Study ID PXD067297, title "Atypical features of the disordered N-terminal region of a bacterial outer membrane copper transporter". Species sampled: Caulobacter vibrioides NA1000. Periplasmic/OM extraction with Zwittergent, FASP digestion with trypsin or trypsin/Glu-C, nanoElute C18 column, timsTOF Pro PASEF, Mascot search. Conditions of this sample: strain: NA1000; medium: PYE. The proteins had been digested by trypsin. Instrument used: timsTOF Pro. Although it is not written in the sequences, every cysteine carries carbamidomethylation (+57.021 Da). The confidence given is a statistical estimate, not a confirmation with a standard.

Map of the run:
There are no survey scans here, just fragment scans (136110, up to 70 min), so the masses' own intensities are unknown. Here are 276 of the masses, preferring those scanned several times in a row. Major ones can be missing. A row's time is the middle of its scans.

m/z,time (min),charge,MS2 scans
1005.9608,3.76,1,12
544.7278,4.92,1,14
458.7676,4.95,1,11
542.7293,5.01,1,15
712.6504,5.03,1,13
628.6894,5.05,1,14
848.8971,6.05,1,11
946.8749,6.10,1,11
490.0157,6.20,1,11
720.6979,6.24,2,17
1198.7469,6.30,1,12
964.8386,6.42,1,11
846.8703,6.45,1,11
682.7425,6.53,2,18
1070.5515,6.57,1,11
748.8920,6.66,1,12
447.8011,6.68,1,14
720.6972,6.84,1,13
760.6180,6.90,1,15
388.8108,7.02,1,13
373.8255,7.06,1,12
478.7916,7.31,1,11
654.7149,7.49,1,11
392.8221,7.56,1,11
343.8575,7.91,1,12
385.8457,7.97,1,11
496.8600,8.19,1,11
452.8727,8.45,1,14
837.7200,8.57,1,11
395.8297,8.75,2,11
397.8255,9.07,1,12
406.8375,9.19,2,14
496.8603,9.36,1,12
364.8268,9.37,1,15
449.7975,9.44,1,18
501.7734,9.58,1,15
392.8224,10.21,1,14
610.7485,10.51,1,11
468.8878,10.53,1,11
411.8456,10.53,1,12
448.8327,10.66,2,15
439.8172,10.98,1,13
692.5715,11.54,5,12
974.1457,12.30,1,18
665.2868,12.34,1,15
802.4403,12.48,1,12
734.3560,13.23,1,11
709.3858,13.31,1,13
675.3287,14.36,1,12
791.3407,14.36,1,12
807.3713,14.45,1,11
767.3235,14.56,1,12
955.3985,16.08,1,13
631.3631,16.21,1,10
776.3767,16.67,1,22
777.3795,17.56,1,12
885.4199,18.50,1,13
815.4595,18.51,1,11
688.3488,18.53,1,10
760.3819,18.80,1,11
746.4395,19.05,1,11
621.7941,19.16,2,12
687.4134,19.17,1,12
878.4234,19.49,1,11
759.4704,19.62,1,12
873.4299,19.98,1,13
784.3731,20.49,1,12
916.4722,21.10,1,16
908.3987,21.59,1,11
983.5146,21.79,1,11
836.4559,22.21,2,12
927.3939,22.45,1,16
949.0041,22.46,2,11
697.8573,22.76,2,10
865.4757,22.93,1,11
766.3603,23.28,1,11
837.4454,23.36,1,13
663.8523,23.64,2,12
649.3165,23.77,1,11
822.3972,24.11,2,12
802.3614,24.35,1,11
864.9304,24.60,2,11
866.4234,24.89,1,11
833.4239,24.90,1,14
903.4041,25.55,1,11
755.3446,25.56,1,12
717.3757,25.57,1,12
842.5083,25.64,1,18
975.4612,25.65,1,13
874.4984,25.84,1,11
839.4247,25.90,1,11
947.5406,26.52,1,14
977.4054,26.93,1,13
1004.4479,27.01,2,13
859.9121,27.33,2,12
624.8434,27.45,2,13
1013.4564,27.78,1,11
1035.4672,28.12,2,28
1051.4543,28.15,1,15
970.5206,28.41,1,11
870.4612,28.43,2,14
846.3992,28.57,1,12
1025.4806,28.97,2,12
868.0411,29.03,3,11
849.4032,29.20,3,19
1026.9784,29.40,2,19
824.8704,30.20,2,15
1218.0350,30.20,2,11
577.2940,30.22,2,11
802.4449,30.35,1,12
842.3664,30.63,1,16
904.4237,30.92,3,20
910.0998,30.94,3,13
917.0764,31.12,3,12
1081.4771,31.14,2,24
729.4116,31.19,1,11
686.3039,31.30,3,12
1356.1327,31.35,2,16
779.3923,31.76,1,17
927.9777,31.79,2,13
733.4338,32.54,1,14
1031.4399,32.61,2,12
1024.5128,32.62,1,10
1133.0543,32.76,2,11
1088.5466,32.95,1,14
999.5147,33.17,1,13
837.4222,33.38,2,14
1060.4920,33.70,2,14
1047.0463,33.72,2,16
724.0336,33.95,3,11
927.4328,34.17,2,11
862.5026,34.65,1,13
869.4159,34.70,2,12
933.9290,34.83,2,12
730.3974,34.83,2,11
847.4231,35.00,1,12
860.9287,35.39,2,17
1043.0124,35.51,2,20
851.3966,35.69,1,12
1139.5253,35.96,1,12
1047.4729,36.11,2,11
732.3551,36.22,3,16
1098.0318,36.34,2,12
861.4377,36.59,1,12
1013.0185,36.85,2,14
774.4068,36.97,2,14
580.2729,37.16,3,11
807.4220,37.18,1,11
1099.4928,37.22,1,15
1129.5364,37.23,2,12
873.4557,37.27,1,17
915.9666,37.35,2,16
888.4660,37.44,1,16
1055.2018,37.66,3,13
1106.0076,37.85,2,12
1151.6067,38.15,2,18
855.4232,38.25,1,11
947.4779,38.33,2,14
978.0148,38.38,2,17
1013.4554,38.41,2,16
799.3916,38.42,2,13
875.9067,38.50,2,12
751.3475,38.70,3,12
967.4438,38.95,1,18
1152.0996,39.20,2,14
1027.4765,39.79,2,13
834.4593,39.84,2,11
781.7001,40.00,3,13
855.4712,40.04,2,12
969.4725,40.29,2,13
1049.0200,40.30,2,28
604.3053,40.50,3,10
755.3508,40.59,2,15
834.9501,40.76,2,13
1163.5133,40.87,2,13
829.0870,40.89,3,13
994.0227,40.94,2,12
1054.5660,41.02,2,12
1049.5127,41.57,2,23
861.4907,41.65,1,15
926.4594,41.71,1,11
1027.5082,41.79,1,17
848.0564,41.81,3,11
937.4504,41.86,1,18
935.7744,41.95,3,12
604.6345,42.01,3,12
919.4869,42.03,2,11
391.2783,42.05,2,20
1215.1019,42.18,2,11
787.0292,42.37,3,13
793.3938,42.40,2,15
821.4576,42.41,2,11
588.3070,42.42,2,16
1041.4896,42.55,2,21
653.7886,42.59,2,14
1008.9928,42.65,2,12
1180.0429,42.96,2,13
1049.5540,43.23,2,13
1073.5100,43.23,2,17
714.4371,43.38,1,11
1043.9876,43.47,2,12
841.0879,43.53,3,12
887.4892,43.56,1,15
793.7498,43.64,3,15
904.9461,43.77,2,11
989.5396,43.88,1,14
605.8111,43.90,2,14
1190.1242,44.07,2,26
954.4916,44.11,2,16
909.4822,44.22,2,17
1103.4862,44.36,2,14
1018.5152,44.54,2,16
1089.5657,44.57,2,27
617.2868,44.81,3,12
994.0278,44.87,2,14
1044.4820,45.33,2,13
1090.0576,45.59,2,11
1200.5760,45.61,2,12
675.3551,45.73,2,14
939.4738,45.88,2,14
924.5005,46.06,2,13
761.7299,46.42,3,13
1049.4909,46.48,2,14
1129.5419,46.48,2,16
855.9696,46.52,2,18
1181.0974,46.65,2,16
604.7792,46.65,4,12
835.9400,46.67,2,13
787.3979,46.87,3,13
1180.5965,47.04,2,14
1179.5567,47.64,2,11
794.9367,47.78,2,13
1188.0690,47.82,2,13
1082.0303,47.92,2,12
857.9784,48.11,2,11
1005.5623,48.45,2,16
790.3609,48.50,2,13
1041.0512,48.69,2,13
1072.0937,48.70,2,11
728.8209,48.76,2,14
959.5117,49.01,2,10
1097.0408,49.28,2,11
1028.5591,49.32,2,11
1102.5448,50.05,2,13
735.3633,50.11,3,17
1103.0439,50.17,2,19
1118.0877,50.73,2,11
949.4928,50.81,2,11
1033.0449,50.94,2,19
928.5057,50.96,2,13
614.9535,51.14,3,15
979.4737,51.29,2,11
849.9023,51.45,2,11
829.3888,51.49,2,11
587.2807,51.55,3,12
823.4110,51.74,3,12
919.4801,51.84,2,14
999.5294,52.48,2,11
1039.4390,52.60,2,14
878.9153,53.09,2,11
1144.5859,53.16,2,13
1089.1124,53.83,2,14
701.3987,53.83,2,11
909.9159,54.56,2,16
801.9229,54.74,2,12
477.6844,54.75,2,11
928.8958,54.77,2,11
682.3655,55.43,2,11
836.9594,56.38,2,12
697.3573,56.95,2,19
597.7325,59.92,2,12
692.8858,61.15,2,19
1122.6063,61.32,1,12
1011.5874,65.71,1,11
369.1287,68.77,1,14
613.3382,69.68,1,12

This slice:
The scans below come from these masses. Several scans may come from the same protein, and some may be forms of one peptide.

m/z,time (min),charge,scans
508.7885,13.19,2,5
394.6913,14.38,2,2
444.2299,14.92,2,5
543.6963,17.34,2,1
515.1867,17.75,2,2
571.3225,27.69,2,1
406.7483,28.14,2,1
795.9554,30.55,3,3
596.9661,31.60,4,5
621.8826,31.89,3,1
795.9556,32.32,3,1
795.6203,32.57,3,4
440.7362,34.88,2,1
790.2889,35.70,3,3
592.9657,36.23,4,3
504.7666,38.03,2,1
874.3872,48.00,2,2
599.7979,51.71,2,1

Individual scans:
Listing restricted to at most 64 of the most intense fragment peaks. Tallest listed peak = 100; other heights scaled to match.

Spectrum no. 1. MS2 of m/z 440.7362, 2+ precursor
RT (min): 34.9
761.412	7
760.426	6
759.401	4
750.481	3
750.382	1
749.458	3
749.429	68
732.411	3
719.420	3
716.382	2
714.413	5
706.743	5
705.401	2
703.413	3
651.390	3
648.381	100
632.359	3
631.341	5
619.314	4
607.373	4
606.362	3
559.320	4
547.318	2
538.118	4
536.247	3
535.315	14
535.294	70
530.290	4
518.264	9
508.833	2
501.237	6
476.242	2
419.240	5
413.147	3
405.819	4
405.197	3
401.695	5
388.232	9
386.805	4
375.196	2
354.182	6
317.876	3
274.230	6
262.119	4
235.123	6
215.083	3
Ions assigned: 388.23 = y(3), 535.29 = y(4), 648.38 = y(5), 749.43 = y(6), 518.26 = y(4)-NH3, 732.41 = y(6)-NH3, 215.08 = b(2)-H2O, 262.12 = internal FN
Top hit: MTIFNVR
Match probability: 98%
From: Multicopper oxidase PcoA (CCNA_01015, A0A0H3C598)

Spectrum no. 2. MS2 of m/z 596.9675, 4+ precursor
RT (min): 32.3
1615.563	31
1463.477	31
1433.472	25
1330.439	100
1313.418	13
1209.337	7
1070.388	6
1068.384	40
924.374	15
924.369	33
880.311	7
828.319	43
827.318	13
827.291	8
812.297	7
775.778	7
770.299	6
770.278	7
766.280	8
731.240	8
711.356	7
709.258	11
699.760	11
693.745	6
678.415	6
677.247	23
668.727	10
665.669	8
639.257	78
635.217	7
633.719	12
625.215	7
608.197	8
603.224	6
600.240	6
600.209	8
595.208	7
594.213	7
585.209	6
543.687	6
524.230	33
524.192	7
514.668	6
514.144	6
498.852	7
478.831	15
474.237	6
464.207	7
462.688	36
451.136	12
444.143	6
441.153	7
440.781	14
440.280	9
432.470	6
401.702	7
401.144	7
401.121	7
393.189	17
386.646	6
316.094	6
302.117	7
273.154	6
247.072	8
Ions assigned: 393.19 = y(3), 524.23 = y(4), 639.26 = y(5), 770.30 = y(6), 827.32 = y(7), 924.37 = y(8), 462.69 = y(8)²⁺, 247.07 = b(2), 451.14 = b(4), 1330.44 = b(12), 731.24 = b(13)²⁺, 1615.56 = b(15), 1313.42 = b(12)-NH3, 441.15 = internal HGMD
Top hit: DMGM(ox)GNMHHGMDMPGMDMSMR
Match probability: 35%
Other candidates: DMGMGNMHHGMDM(ox)PGMDMSMR (confidence 20%); DMGMGNM(ox)HHGMDMPGMDMSMR (confidence 20%); DMGMGNMHHGM(ox)DMPGMDMSMR (confidence 10%); none of these (confidence 15%)
From: Multicopper oxidase PcoA (CCNA_01015, A0A0H3C598), if the peptide is right

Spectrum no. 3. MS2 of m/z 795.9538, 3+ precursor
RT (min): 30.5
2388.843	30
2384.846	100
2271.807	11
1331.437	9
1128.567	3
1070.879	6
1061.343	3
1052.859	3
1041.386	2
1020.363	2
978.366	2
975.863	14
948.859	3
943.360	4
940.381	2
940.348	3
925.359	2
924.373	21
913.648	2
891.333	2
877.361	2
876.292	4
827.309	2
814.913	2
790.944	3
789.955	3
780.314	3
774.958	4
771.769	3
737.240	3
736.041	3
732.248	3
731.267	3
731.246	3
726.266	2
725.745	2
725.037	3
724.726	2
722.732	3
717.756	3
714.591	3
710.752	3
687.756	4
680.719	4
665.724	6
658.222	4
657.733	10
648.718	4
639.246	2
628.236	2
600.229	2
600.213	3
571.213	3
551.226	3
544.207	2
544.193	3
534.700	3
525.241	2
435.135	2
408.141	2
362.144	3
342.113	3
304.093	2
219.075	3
Ions assigned: 827.31 = y(7), 924.37 = y(8), 687.76 = y(12)²⁺, 975.86 = y(17)²⁺, 1041.39 = y(18)²⁺, 304.09 = b(3), 435.14 = b(4), 737.24 = b(7), 534.70 = b(10)²⁺, 600.21 = b(11)²⁺, 657.73 = b(12)²⁺, 731.25 = b(13)²⁺, 648.72 = b(12)-H2O²⁺, 722.73 = b(13)-NH3²⁺, 789.96 = parent-NH3³⁺, 2384.85 = parent
Top hit: DMGMGNMHHGMDM(ox)PGMDMSMR as its M+1 isotope
Match probability: 80%
Other candidates: DMGMGNMHHGM(ox)DMPGMDMSMR as its M+1 isotope (confidence 20%)
From: Multicopper oxidase PcoA (CCNA_01015, A0A0H3C598)

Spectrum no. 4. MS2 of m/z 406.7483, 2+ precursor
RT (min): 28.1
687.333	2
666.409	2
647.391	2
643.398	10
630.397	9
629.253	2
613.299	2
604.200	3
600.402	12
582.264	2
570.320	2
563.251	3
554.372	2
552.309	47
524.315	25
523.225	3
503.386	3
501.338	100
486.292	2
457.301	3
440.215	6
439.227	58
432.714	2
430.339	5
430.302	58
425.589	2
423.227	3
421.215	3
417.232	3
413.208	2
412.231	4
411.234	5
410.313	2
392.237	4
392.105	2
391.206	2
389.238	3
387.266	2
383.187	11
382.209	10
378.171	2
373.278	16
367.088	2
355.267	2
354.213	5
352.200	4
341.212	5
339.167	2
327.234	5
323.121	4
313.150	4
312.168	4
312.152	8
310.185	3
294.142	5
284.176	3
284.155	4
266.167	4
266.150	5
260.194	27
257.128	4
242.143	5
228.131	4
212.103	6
Ions assigned: 260.19 = y(2), 373.28 = y(3), 430.30 = y(4), 501.34 = y(5), 600.40 = y(6), 312.15 = b(3), 383.19 = b(4), 440.22 = b(5), 355.27 = y(3)-H2O, 294.14 = b(3)-H2O, 284.16 = a(3), 228.13 = internal VAG
Top hit: (pyro)-QTVAGLLK
Match probability: 98%
From: Multicopper oxidase PcoA (CCNA_01015, A0A0H3C598)

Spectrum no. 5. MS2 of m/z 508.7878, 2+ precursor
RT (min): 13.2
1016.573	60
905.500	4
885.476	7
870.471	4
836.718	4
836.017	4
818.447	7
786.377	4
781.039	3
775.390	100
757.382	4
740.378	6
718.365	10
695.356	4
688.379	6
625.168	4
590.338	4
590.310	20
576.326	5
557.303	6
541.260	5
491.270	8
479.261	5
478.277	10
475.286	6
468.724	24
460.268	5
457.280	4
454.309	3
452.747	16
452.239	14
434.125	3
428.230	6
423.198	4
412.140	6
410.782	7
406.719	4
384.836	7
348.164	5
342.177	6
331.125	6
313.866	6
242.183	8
Ions assigned: 475.29 = y(4), 590.31 = y(5), 718.37 = y(6), 775.39 = y(7), 452.24 = y(8)²⁺, 242.18 = b(2), 757.38 = b(7), 870.47 = b(8), 457.28 = y(4)-H2O, 885.48 = y(8)-H2O, 1016.57 = parent, 331.13 = internal DQS
Top hit: LKGQDQSLK
Match probability: 99%
From: Multicopper oxidase PcoA (CCNA_01015, A0A0H3C598)

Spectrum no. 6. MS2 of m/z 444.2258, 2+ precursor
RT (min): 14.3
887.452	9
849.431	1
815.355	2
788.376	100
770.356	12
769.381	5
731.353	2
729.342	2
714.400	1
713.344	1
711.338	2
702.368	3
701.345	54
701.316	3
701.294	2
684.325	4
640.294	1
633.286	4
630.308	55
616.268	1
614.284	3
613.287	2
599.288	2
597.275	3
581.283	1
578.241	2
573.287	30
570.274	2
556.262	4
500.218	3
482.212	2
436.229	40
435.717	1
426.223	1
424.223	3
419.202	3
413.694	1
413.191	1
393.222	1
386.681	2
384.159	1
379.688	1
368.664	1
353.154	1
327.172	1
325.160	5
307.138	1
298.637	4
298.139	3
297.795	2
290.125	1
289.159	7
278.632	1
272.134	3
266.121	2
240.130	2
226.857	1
Ions assigned: 289.16 = y(2), 436.23 = y(3), 573.29 = y(4), 630.31 = y(5), 701.35 = y(6), 788.38 = y(7), 599.29 = b(6), 272.13 = y(2)-NH3, 419.20 = y(3)-NH3, 556.26 = y(4)-NH3, 278.63 = y(4)-NH3²⁺, 613.29 = y(5)-NH3, 684.33 = y(6)-NH3, 240.13 = b(3)-H2O, 581.28 = b(6)-H2O, 435.72 = parent-NH3²⁺, 266.12 = internal AGH, 353.15 = internal SAGH, 413.19 = internal AGHF
Top hit: VSAGHFNR
Match probability: 99%
From: Multicopper oxidase PcoA (CCNA_01015, A0A0H3C598)

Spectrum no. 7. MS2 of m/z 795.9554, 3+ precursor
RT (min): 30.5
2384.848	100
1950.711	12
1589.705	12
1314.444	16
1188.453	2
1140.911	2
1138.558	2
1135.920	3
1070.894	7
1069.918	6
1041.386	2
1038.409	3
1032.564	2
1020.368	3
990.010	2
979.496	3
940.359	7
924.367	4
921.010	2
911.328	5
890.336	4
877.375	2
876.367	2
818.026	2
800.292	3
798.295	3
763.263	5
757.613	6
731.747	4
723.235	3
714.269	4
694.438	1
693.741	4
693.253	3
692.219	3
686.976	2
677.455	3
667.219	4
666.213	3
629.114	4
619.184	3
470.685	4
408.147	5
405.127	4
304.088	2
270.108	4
Ions assigned: 940.36 = y(8), 470.69 = y(8)²⁺, 890.34 = y(15)²⁺, 1950.71 = y(17), 1041.39 = y(18)²⁺, 1314.44 = b(12), 723.24 = b(13)²⁺, 800.29 = b(15)²⁺, 876.37 = y(8)-CH4SO, 763.26 = b(14)-NH3²⁺, 2384.85 = parent, 877.38 = y(8)-CH4SO+i
Top hit: DMGMGNMHHGMDMPGM(ox)DMSMR as its M+1 isotope
Match probability: 35%
Other candidates: DMGMGNMHHGMDMPGMDM(ox)SMR as its M+1 isotope (confidence 30%); DMGMGNMHHGMDMPGMDMSM(ox)R as its M+1 isotope (confidence 20%); none of these (confidence 15%)
From: Multicopper oxidase PcoA (CCNA_01015, A0A0H3C598)

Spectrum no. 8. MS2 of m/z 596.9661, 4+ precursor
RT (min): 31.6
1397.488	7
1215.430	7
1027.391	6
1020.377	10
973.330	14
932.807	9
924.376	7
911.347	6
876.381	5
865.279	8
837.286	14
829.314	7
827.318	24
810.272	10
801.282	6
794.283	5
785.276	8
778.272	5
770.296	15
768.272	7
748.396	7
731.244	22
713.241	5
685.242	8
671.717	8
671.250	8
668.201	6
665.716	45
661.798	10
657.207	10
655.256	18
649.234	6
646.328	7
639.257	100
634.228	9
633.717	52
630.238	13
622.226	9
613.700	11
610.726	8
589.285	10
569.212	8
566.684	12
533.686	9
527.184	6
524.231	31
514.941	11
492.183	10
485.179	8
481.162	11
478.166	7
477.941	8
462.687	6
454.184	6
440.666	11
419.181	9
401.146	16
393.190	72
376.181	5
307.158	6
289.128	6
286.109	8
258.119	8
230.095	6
Ions assigned: 393.19 = y(3), 524.23 = y(4), 639.26 = y(5), 770.30 = y(6), 827.32 = y(7), 924.38 = y(8), 462.69 = y(8)²⁺, 665.72 = b(12)²⁺, 731.24 = b(13)²⁺, 289.13 = y(2)-NH3, 622.23 = y(5)-NH3, 1020.38 = b(10)-CH4SO, 533.69 = b(10)-H2O²⁺, 657.21 = b(12)-NH3²⁺, 1397.49 = b(13)-CH4SO, 865.28 = b(16)-NH3²⁺, 401.15 = internal DMPG
Top hit: DMGM(ox)GNMHHGMDMPGMDMSMR
Match probability: 25%
Other candidates: DMGMGNM(ox)HHGMDMPGMDMSMR (confidence 20%); DMGMGNMHHGM(ox)DMPGMDMSMR (confidence 20%); DM(ox)GMGNMHHGMDMPGMDMSMR (confidence 15%); none of these (confidence 20%)
From: Multicopper oxidase PcoA (CCNA_01015, A0A0H3C598)

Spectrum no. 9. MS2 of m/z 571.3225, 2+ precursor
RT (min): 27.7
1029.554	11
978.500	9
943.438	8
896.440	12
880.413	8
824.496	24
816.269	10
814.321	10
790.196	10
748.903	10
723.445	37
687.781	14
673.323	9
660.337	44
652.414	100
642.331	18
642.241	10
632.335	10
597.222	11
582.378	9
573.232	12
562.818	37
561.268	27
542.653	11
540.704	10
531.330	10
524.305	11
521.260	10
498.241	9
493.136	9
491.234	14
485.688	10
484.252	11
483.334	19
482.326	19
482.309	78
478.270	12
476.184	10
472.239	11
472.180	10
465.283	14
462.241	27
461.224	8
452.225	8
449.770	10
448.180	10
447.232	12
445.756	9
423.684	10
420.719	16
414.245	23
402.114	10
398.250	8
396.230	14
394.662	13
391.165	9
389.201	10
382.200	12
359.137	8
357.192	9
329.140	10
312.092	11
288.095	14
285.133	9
Ions assigned: 482.31 = y(4), 652.41 = y(6), 723.45 = y(7), 824.50 = y(8), 561.27 = b(6), 660.34 = b(7), 465.28 = y(4)-NH3, 642.33 = b(7)-H2O, 391.17 = internal M(ox)TAA
Top hit: LGM(ox)TAAVPPLR
Match probability: 99%
From: Multicopper oxidase PcoA (CCNA_01015, A0A0H3C598)

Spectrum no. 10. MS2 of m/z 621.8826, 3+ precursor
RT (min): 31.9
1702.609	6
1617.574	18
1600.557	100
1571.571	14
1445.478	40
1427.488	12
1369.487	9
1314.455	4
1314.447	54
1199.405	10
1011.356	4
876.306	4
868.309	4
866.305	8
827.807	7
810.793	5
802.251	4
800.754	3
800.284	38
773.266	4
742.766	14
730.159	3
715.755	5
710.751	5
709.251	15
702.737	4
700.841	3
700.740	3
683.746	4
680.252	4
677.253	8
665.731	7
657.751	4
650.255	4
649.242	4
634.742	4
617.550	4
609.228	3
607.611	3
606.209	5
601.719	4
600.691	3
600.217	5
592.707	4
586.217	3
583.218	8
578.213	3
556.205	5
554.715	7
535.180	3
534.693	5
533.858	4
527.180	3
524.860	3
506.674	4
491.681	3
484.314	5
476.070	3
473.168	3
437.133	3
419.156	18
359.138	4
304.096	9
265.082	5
Ions assigned: 265.08 = y(2), 419.16 = y(4), 1617.57 = y(15), 304.10 = b(3), 606.21 = b(6), 1011.36 = b(9), 534.69 = b(10)²⁺, 1199.41 = b(11), 600.22 = b(11)²⁺, 1314.45 = b(12), 1445.48 = b(13), 800.28 = b(15)²⁺, 1600.56 = y(15)-NH3, 866.31 = y(16)-NH3²⁺, 1427.49 = b(13)-H2O
Top hit: DMGMGNMHHGMDMPGMD
Match probability: 99%
From: Multicopper oxidase PcoA (CCNA_01015, A0A0H3C598)

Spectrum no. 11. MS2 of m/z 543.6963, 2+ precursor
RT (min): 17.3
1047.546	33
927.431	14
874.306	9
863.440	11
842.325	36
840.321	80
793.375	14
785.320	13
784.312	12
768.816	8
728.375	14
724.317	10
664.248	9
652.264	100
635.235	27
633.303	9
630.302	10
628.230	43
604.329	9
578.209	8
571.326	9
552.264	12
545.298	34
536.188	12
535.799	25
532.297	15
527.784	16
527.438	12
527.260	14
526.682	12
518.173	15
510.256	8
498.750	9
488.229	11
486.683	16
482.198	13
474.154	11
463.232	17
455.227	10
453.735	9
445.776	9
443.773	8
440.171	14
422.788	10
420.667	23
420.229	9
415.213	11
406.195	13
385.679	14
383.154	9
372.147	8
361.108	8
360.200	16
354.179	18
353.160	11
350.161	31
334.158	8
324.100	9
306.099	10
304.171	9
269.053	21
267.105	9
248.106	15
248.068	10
Ions assigned: 350.16 = y(3), 652.26 = y(6), 840.32 = y(8), 420.67 = y(8)²⁺, 874.31 = b(8), 635.24 = y(6)-NH3, 474.15 = b(5)-H2O, 383.15 = internal NMH, 440.17 = internal GNMH
Top hit: DMGMGNMHHG
Match probability: 55%
Other candidates: none of these (confidence 45%)
From: Multicopper oxidase PcoA (CCNA_01015, A0A0H3C598), if the peptide is right

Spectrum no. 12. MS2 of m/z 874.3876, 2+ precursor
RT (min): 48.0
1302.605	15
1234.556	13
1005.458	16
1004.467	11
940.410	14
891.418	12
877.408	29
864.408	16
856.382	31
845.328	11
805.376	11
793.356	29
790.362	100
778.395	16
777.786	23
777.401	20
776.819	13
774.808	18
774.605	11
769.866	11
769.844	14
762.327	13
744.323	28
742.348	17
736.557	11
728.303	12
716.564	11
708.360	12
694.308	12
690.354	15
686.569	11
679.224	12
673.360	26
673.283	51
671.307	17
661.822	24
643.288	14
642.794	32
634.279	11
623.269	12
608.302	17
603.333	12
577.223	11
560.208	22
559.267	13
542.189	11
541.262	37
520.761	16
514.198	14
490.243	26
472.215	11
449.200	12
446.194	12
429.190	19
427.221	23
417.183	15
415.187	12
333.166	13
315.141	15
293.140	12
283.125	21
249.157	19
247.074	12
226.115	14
Ions assigned: 283.13 = y(2), 446.19 = y(3), 790.36 = y(7), 1004.47 = y(9), 247.07 = b(2), 560.21 = b(5), 673.28 = b(6), 744.32 = b(7), 1302.61 = b(13), 671.31 = y(6)-H2O, 542.19 = b(5)-H2O, 940.41 = b(9)-H2O, 427.22 = internal PTDI
Top hit: MDPTDIADVTGSVYTY
Match probability: 90%
From: Multicopper oxidase PcoA (CCNA_01015, A0A0H3C598)

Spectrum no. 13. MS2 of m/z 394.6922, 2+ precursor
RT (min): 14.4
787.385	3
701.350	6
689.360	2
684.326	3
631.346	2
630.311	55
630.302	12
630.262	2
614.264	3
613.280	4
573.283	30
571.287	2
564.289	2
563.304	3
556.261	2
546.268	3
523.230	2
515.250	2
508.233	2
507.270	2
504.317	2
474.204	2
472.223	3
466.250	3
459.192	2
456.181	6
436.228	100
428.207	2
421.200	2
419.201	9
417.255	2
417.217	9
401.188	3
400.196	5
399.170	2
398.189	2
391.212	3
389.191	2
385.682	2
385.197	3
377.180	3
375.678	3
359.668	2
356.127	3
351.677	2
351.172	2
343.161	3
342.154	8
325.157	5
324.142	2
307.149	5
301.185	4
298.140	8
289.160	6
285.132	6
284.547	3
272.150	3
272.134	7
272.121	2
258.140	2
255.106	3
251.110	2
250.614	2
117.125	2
Against scan 6, the neutral mass is about 99.07 Da lighter. Shared peaks include scan 6's y(2), y(3), y(4), y(5) and y(6).
Ions assigned: 289.16 = y(2), 436.23 = y(3), 573.28 = y(4), 630.31 = y(5), 701.35 = y(6), 351.17 = y(6)²⁺, 250.61 = b(5)²⁺, 614.26 = b(6), 272.13 = y(2)-NH3, 419.20 = y(3)-NH3, 556.26 = y(4)-NH3, 613.28 = y(5)-NH3, 307.15 = y(5)-NH3²⁺, 684.33 = y(6)-NH3, 385.68 = parent-H2O²⁺, 285.13 = internal HF, 342.15 = internal GHF
Top hit: SAGHFNR
Match probability: 99%
From: Multicopper oxidase PcoA (CCNA_01015, A0A0H3C598)

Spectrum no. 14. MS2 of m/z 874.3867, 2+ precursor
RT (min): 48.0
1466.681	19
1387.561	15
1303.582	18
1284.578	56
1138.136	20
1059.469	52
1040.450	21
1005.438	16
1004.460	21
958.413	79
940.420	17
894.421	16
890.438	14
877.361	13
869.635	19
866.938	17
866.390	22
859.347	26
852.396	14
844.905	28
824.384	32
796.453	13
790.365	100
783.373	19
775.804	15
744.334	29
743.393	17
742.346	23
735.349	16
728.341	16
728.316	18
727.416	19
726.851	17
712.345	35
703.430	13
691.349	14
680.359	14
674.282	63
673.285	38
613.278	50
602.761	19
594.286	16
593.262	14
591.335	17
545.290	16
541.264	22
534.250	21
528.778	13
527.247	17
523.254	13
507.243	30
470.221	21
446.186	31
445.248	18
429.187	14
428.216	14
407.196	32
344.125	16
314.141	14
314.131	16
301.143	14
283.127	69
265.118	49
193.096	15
The same precursor as scan 12 and at about the same time. Recurring here: scan 12's b(6), b(7), y(2), y(3), y(7) and y(9).
Ions assigned: 283.13 = y(2), 446.19 = y(3), 790.37 = y(7), 1004.46 = y(9), 1303.58 = y(12), 344.13 = b(3), 673.29 = b(6), 744.33 = b(7), 859.35 = b(8), 958.41 = b(9), 1059.47 = b(10), 265.12 = y(2)-H2O, 527.25 = y(4)-H2O, 940.42 = b(9)-H2O, 1284.58 = b(13)-H2O, 314.13 = internal DPT, 613.28 = internal PTDIAD
Top hit: MDPTDIADVTGSVYTY
Match probability: 99%
From: Multicopper oxidase PcoA (CCNA_01015, A0A0H3C598)

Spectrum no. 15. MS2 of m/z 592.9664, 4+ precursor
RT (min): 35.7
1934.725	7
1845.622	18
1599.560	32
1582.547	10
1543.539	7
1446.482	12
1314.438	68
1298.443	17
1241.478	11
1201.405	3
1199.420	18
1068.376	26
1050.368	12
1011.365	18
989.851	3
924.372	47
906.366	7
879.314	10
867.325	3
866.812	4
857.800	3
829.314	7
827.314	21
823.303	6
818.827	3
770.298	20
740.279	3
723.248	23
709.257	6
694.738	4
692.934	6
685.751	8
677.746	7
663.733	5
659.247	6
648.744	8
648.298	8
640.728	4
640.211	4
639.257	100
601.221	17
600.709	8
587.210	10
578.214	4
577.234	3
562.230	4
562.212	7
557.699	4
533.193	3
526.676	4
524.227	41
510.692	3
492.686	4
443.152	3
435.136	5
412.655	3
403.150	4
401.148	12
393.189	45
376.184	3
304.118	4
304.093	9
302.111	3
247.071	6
Compared with scan 10, this peptide measures about 505.21 Da heavier. The peaks in common include scan 10's b(3), b(9), b(11) and b(12). Moved by the same mass: that scan's y(2) to 770.30 (y(6) here), y(4) to 924.37 (y(8) here).
Ions assigned: 393.19 = y(3), 524.23 = y(4), 639.26 = y(5), 770.30 = y(6), 827.31 = y(7), 924.37 = y(8), 1934.73 = y(17), 247.07 = b(2), 304.09 = b(3), 435.14 = b(4), 1011.37 = b(9), 1068.38 = b(10), 1199.42 = b(11), 1314.44 = b(12), 723.25 = b(13)²⁺, 1599.56 = b(15), 1845.62 = b(17), 906.37 = y(8)-H2O, 1050.37 = b(10)-H2O, 1582.55 = b(15)-NH3, 401.15 = internal DMPG
Top hit: DMGMGNMHHGMDMPGMDMSMR
Match probability: 99%
From: Multicopper oxidase PcoA (CCNA_01015, A0A0H3C598)

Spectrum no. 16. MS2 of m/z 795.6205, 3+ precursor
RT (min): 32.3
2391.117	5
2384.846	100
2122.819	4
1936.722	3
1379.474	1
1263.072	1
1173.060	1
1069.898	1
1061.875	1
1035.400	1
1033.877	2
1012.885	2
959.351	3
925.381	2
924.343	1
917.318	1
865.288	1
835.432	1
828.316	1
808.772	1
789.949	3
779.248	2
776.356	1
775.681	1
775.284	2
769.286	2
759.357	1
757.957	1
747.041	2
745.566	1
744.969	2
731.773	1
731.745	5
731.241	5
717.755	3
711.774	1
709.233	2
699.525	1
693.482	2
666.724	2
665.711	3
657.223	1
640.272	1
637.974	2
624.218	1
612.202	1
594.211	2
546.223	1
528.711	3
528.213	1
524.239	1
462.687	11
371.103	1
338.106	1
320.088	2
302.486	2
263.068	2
Compared with scan 15, this peptide measures about 16.00 Da heavier. Shared peaks include scan 15's y(4). Moved by the same mass, divided by the ion's charge: that scan's b(2) to 263.07, b(3) to 320.09, b(13)²⁺ to 731.24.
Ions assigned: 524.24 = y(4), 462.69 = y(8)²⁺, 528.21 = y(9)²⁺, 2122.82 = y(19), 1061.88 = y(19)²⁺, 263.07 = b(2), 320.09 = b(3), 665.71 = b(12)²⁺, 731.24 = b(13)²⁺, 959.35 = y(17)-NH3²⁺, 657.22 = b(12)-NH3²⁺, 865.29 = b(16)-NH3²⁺, 789.95 = parent-NH3³⁺, 2384.85 = parent, 731.75 = b(13)²⁺+i
Top hit: DM(ox)GMGNMHHGMDMPGMDMSMR
Match probability: 80%
Other candidates: none of these (confidence 20%)
From: Multicopper oxidase PcoA (CCNA_01015, A0A0H3C598), if the peptide is right

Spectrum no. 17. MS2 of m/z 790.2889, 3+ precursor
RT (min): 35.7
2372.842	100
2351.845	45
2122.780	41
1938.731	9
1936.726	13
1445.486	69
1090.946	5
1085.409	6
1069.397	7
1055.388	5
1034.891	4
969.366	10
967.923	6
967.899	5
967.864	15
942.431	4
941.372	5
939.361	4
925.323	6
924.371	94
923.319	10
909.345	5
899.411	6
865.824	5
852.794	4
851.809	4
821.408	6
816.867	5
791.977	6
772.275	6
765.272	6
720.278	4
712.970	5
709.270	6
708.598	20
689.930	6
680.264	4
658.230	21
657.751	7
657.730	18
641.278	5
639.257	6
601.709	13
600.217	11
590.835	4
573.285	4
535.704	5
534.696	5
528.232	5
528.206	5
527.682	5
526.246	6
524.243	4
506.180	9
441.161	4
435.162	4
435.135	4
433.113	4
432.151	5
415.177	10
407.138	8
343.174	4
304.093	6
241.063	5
Same neutral mass as scan 15, in a different charge state and at about the same time. The peaks in common include that scan's b(3), b(4), y(5) and y(8).
Ions assigned: 639.26 = y(5), 924.37 = y(8), 528.21 = y(9)²⁺, 939.36 = y(16)²⁺, 967.86 = y(17)²⁺, 2122.78 = y(19), 304.09 = b(3), 435.14 = b(4), 506.18 = b(9)²⁺, 534.70 = b(10)²⁺, 600.22 = b(11)²⁺, 657.73 = b(12)²⁺, 1445.49 = b(13), 923.32 = b(17)²⁺, 407.14 = a(4), 658.23 = b(12)²⁺+i
Top hit: DMGMGNMHHGMDMPGMDMSMR
Match probability: 99%
From: Multicopper oxidase PcoA (CCNA_01015, A0A0H3C598)

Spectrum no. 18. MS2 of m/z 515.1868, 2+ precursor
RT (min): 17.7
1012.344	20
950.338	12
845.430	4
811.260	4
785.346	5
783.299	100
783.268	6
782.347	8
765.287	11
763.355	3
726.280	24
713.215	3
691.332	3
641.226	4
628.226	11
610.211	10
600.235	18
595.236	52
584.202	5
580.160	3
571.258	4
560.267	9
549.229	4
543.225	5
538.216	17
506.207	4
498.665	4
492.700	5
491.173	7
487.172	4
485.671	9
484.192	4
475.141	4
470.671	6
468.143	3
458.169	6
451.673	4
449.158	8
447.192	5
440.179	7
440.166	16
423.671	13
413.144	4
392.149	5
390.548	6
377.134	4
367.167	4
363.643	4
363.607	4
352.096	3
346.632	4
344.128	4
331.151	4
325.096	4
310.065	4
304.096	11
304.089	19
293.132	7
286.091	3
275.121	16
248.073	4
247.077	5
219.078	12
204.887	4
Relative to scan 15, this peptide measures about 1339.48 Da lighter. The peaks in common include that scan's b(2) and b(3). Moved by the same mass: scan 15's y(17) to 595.24 (y(5) here).
Ions assigned: 293.13 = y(2), 538.22 = y(4), 595.24 = y(5), 726.28 = y(6), 363.64 = y(6)²⁺, 783.30 = y(7), 392.15 = y(7)²⁺, 247.08 = b(2), 304.10 = b(3), 449.16 = y(8)-NH3²⁺, 219.08 = a(2), 440.17 = internal GNMH
Top hit: DMGMGNMHH
Match probability: 98%
From: Multicopper oxidase PcoA (CCNA_01015, A0A0H3C598)

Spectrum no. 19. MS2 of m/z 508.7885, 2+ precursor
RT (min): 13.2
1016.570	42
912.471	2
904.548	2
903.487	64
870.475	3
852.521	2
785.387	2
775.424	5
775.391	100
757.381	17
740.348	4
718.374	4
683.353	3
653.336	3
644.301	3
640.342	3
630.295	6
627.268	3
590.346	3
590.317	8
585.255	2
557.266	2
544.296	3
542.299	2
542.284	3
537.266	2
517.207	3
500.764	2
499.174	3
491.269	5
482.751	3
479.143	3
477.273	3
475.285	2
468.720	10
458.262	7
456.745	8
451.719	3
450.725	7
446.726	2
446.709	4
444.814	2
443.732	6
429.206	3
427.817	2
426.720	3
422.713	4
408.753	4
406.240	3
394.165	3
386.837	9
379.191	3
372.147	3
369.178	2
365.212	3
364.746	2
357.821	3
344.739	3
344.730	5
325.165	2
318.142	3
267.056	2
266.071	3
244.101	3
Same precursor as scan 5 and at about the same time. Shared peaks include scan 5's b(7), b(8), y(4), y(5), y(6) and y(7).
Ions assigned: 475.29 = y(4), 590.32 = y(5), 718.37 = y(6), 775.39 = y(7), 903.49 = y(8), 542.30 = b(5), 757.38 = b(7), 379.19 = b(7)²⁺, 870.48 = b(8), 458.26 = y(4)-NH3, 443.73 = y(8)-NH3²⁺, 653.34 = b(6)-NH3, 740.35 = b(7)-NH3, 1016.57 = parent, 372.15 = internal QDQ, 429.21 = internal KGQD
Top hit: LKGQDQSLK
Match probability: 99%
From: Multicopper oxidase PcoA (CCNA_01015, A0A0H3C598)

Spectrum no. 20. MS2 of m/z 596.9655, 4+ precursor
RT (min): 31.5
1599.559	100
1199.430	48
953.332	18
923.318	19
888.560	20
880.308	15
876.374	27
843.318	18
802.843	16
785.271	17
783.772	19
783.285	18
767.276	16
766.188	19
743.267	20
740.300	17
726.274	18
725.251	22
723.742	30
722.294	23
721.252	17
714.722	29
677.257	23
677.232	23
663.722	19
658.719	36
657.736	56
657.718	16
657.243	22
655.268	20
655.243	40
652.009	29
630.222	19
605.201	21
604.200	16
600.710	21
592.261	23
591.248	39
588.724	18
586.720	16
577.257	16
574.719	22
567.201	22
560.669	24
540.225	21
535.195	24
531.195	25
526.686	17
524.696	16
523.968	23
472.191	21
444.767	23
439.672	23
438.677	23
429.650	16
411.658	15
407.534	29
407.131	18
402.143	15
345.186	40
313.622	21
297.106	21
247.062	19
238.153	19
Against scan 17, this peptide measures about 15.99 Da heavier. Recurring here: that scan's b(12)²⁺ and b(17)²⁺. Shifted by that mass: that scan's y(5) to 655.24.
Ions assigned: 540.23 = y(4), 655.24 = y(5), 843.32 = y(7), 1199.43 = b(11), 657.74 = b(12)²⁺, 1599.56 = b(15), 923.32 = b(17)²⁺, 345.19 = y(3)-CH4SO, 722.29 = y(6)-CH4SO, 876.37 = y(8)-CH4SO, 714.72 = b(13)-NH3²⁺
Top hit: DMGMGNMHHGMDMPGMDMSM(ox)R
Match probability: 50%
Other candidates: DMGMGNMHHGMDMPGMDM(ox)SMR (confidence 40%)
From: Multicopper oxidase PcoA (CCNA_01015, A0A0H3C598)

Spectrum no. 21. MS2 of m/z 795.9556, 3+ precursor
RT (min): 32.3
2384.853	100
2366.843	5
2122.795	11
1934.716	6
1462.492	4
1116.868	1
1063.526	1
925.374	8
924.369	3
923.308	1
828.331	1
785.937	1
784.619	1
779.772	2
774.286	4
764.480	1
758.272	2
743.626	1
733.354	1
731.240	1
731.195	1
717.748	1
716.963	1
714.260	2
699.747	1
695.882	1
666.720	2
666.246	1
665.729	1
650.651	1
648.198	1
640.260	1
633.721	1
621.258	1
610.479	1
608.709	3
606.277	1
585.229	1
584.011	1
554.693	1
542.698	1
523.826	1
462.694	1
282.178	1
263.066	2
Ions assigned: 924.37 = y(8), 462.69 = y(8)²⁺, 1934.72 = y(17), 2122.80 = y(19), 263.07 = b(2), 542.70 = b(10)²⁺, 665.73 = b(12)²⁺, 731.24 = b(13)²⁺, 779.77 = b(14)²⁺, 621.26 = y(5)-H2O, 774.29 = parent-CH4SO³⁺, 2384.85 = parent, 925.37 = y(8)+i
Top hit: DM(ox)GMGNMHHGMDMPGMDMSMR as its M+1 isotope
Match probability: 45%
Other candidates: DMGM(ox)GNMHHGMDMPGMDMSMR as its M+1 isotope (confidence 5%); none of these (confidence 50%)
From: Multicopper oxidase PcoA (CCNA_01015, A0A0H3C598), if the peptide is right

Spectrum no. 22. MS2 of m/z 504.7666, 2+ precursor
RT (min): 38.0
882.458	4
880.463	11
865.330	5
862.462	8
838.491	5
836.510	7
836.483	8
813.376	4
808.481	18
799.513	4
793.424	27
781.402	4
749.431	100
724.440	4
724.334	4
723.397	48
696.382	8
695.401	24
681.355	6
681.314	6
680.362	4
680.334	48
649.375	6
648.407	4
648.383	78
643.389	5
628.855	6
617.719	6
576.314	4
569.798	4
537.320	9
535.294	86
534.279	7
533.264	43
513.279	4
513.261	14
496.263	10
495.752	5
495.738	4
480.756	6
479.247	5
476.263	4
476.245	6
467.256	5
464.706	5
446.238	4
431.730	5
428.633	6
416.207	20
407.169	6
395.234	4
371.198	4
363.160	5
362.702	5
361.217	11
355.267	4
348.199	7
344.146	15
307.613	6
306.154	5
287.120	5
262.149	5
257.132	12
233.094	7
Against scan 1, the neutral mass is about 128.06 Da heavier. Shared peaks include scan 1's y(4), y(5) and y(6).
Ions assigned: 535.29 = y(4), 648.38 = y(5), 749.43 = y(6), 880.46 = y(7), 476.26 = y(8)²⁺, 371.20 = y(3)-NH3, 862.46 = y(7)-H2O, 431.73 = y(7)-H2O²⁺, 467.26 = y(8)-H2O²⁺, 496.26 = parent-NH3²⁺
Top hit: GAMTIFNVR
Match probability: 99%
From: Multicopper oxidase PcoA (CCNA_01015, A0A0H3C598)

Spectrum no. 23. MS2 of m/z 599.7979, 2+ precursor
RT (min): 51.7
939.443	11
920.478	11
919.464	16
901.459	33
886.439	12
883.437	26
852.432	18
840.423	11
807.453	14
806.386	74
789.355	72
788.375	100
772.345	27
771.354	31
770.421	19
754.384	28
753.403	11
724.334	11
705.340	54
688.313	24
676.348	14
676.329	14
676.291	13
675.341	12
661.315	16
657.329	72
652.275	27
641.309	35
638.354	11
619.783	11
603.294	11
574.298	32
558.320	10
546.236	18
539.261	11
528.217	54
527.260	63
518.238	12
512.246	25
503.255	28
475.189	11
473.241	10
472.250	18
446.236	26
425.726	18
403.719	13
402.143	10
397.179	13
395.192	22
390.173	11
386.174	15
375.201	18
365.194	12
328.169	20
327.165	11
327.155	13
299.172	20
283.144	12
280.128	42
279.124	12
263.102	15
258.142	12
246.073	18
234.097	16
Ions assigned: 280.13 = y(2), 375.20 = b(3), 446.24 = b(4), 503.26 = b(5), 574.30 = b(6), 705.34 = b(7), 806.39 = b(8), 919.46 = b(9), 263.10 = y(2)-NH3, 688.31 = b(7)-NH3, 788.38 = b(8)-H2O, 789.36 = b(8)-NH3, 901.46 = b(9)-H2O, 299.17 = internal INA
Top hit: FINAGAMTIFN
Match probability: 99%
From: Multicopper oxidase PcoA (CCNA_01015, A0A0H3C598)

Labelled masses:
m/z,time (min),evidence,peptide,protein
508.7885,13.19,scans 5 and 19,LKGQDQSLK,Multicopper oxidase PcoA (A0A0H3C598)
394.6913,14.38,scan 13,SAGHFNR,Multicopper oxidase PcoA (A0A0H3C598)
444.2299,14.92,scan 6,VSAGHFNR,Multicopper oxidase PcoA (A0A0H3C598)
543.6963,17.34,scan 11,DMGMGNMHHG (uncertain),"Multicopper oxidase PcoA (A0A0H3C598), if the peptide is right"
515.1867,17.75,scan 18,DMGMGNMHH,Multicopper oxidase PcoA (A0A0H3C598)
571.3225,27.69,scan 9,LGM(ox)TAAVPPLR,Multicopper oxidase PcoA (A0A0H3C598)
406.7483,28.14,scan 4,(pyro)-QTVAGLLK,Multicopper oxidase PcoA (A0A0H3C598)
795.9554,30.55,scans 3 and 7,DMGMGNMHHGMDM(ox)PGMDMSMR as its M+1 isotope (site uncertain),Multicopper oxidase PcoA (A0A0H3C598)
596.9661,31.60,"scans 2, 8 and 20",DMGMGNMHHGMDMPGMDMSM(ox)R (site uncertain),Multicopper oxidase PcoA (A0A0H3C598)
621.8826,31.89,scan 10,DMGMGNMHHGMDMPGMD,Multicopper oxidase PcoA (A0A0H3C598)
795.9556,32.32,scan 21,DM(ox)GMGNMHHGMDMPGMDMSMR as its M+1 isotope (only a guess),"Multicopper oxidase PcoA (A0A0H3C598), if the peptide is right"
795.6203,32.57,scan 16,DM(ox)GMGNMHHGMDMPGMDMSMR (uncertain),"Multicopper oxidase PcoA (A0A0H3C598), if the peptide is right"
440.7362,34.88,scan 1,MTIFNVR,Multicopper oxidase PcoA (A0A0H3C598)
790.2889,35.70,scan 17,DMGMGNMHHGMDMPGMDMSMR,Multicopper oxidase PcoA (A0A0H3C598)
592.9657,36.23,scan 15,DMGMGNMHHGMDMPGMDMSMR,Multicopper oxidase PcoA (A0A0H3C598)
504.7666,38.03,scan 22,GAMTIFNVR,Multicopper oxidase PcoA (A0A0H3C598)
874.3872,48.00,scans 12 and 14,MDPTDIADVTGSVYTY,Multicopper oxidase PcoA (A0A0H3C598)
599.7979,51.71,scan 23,FINAGAMTIFN,Multicopper oxidase PcoA (A0A0H3C598)

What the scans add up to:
- Scans 1, 3, 4, 5, 6, 7, 8, 9, 10, 12, 13, 14, 15, 17, 18, 19, 20, 22 and 23: 12 peptides of Multicopper oxidase PcoA (CCNA_01015, A0A0H3C598). These scans cover residues 191-198, 201-215, 225-240, 265-277, 342-352 and 361-381 of its 561 residues. Scans 2, 11, 16 and 21 may belong here too.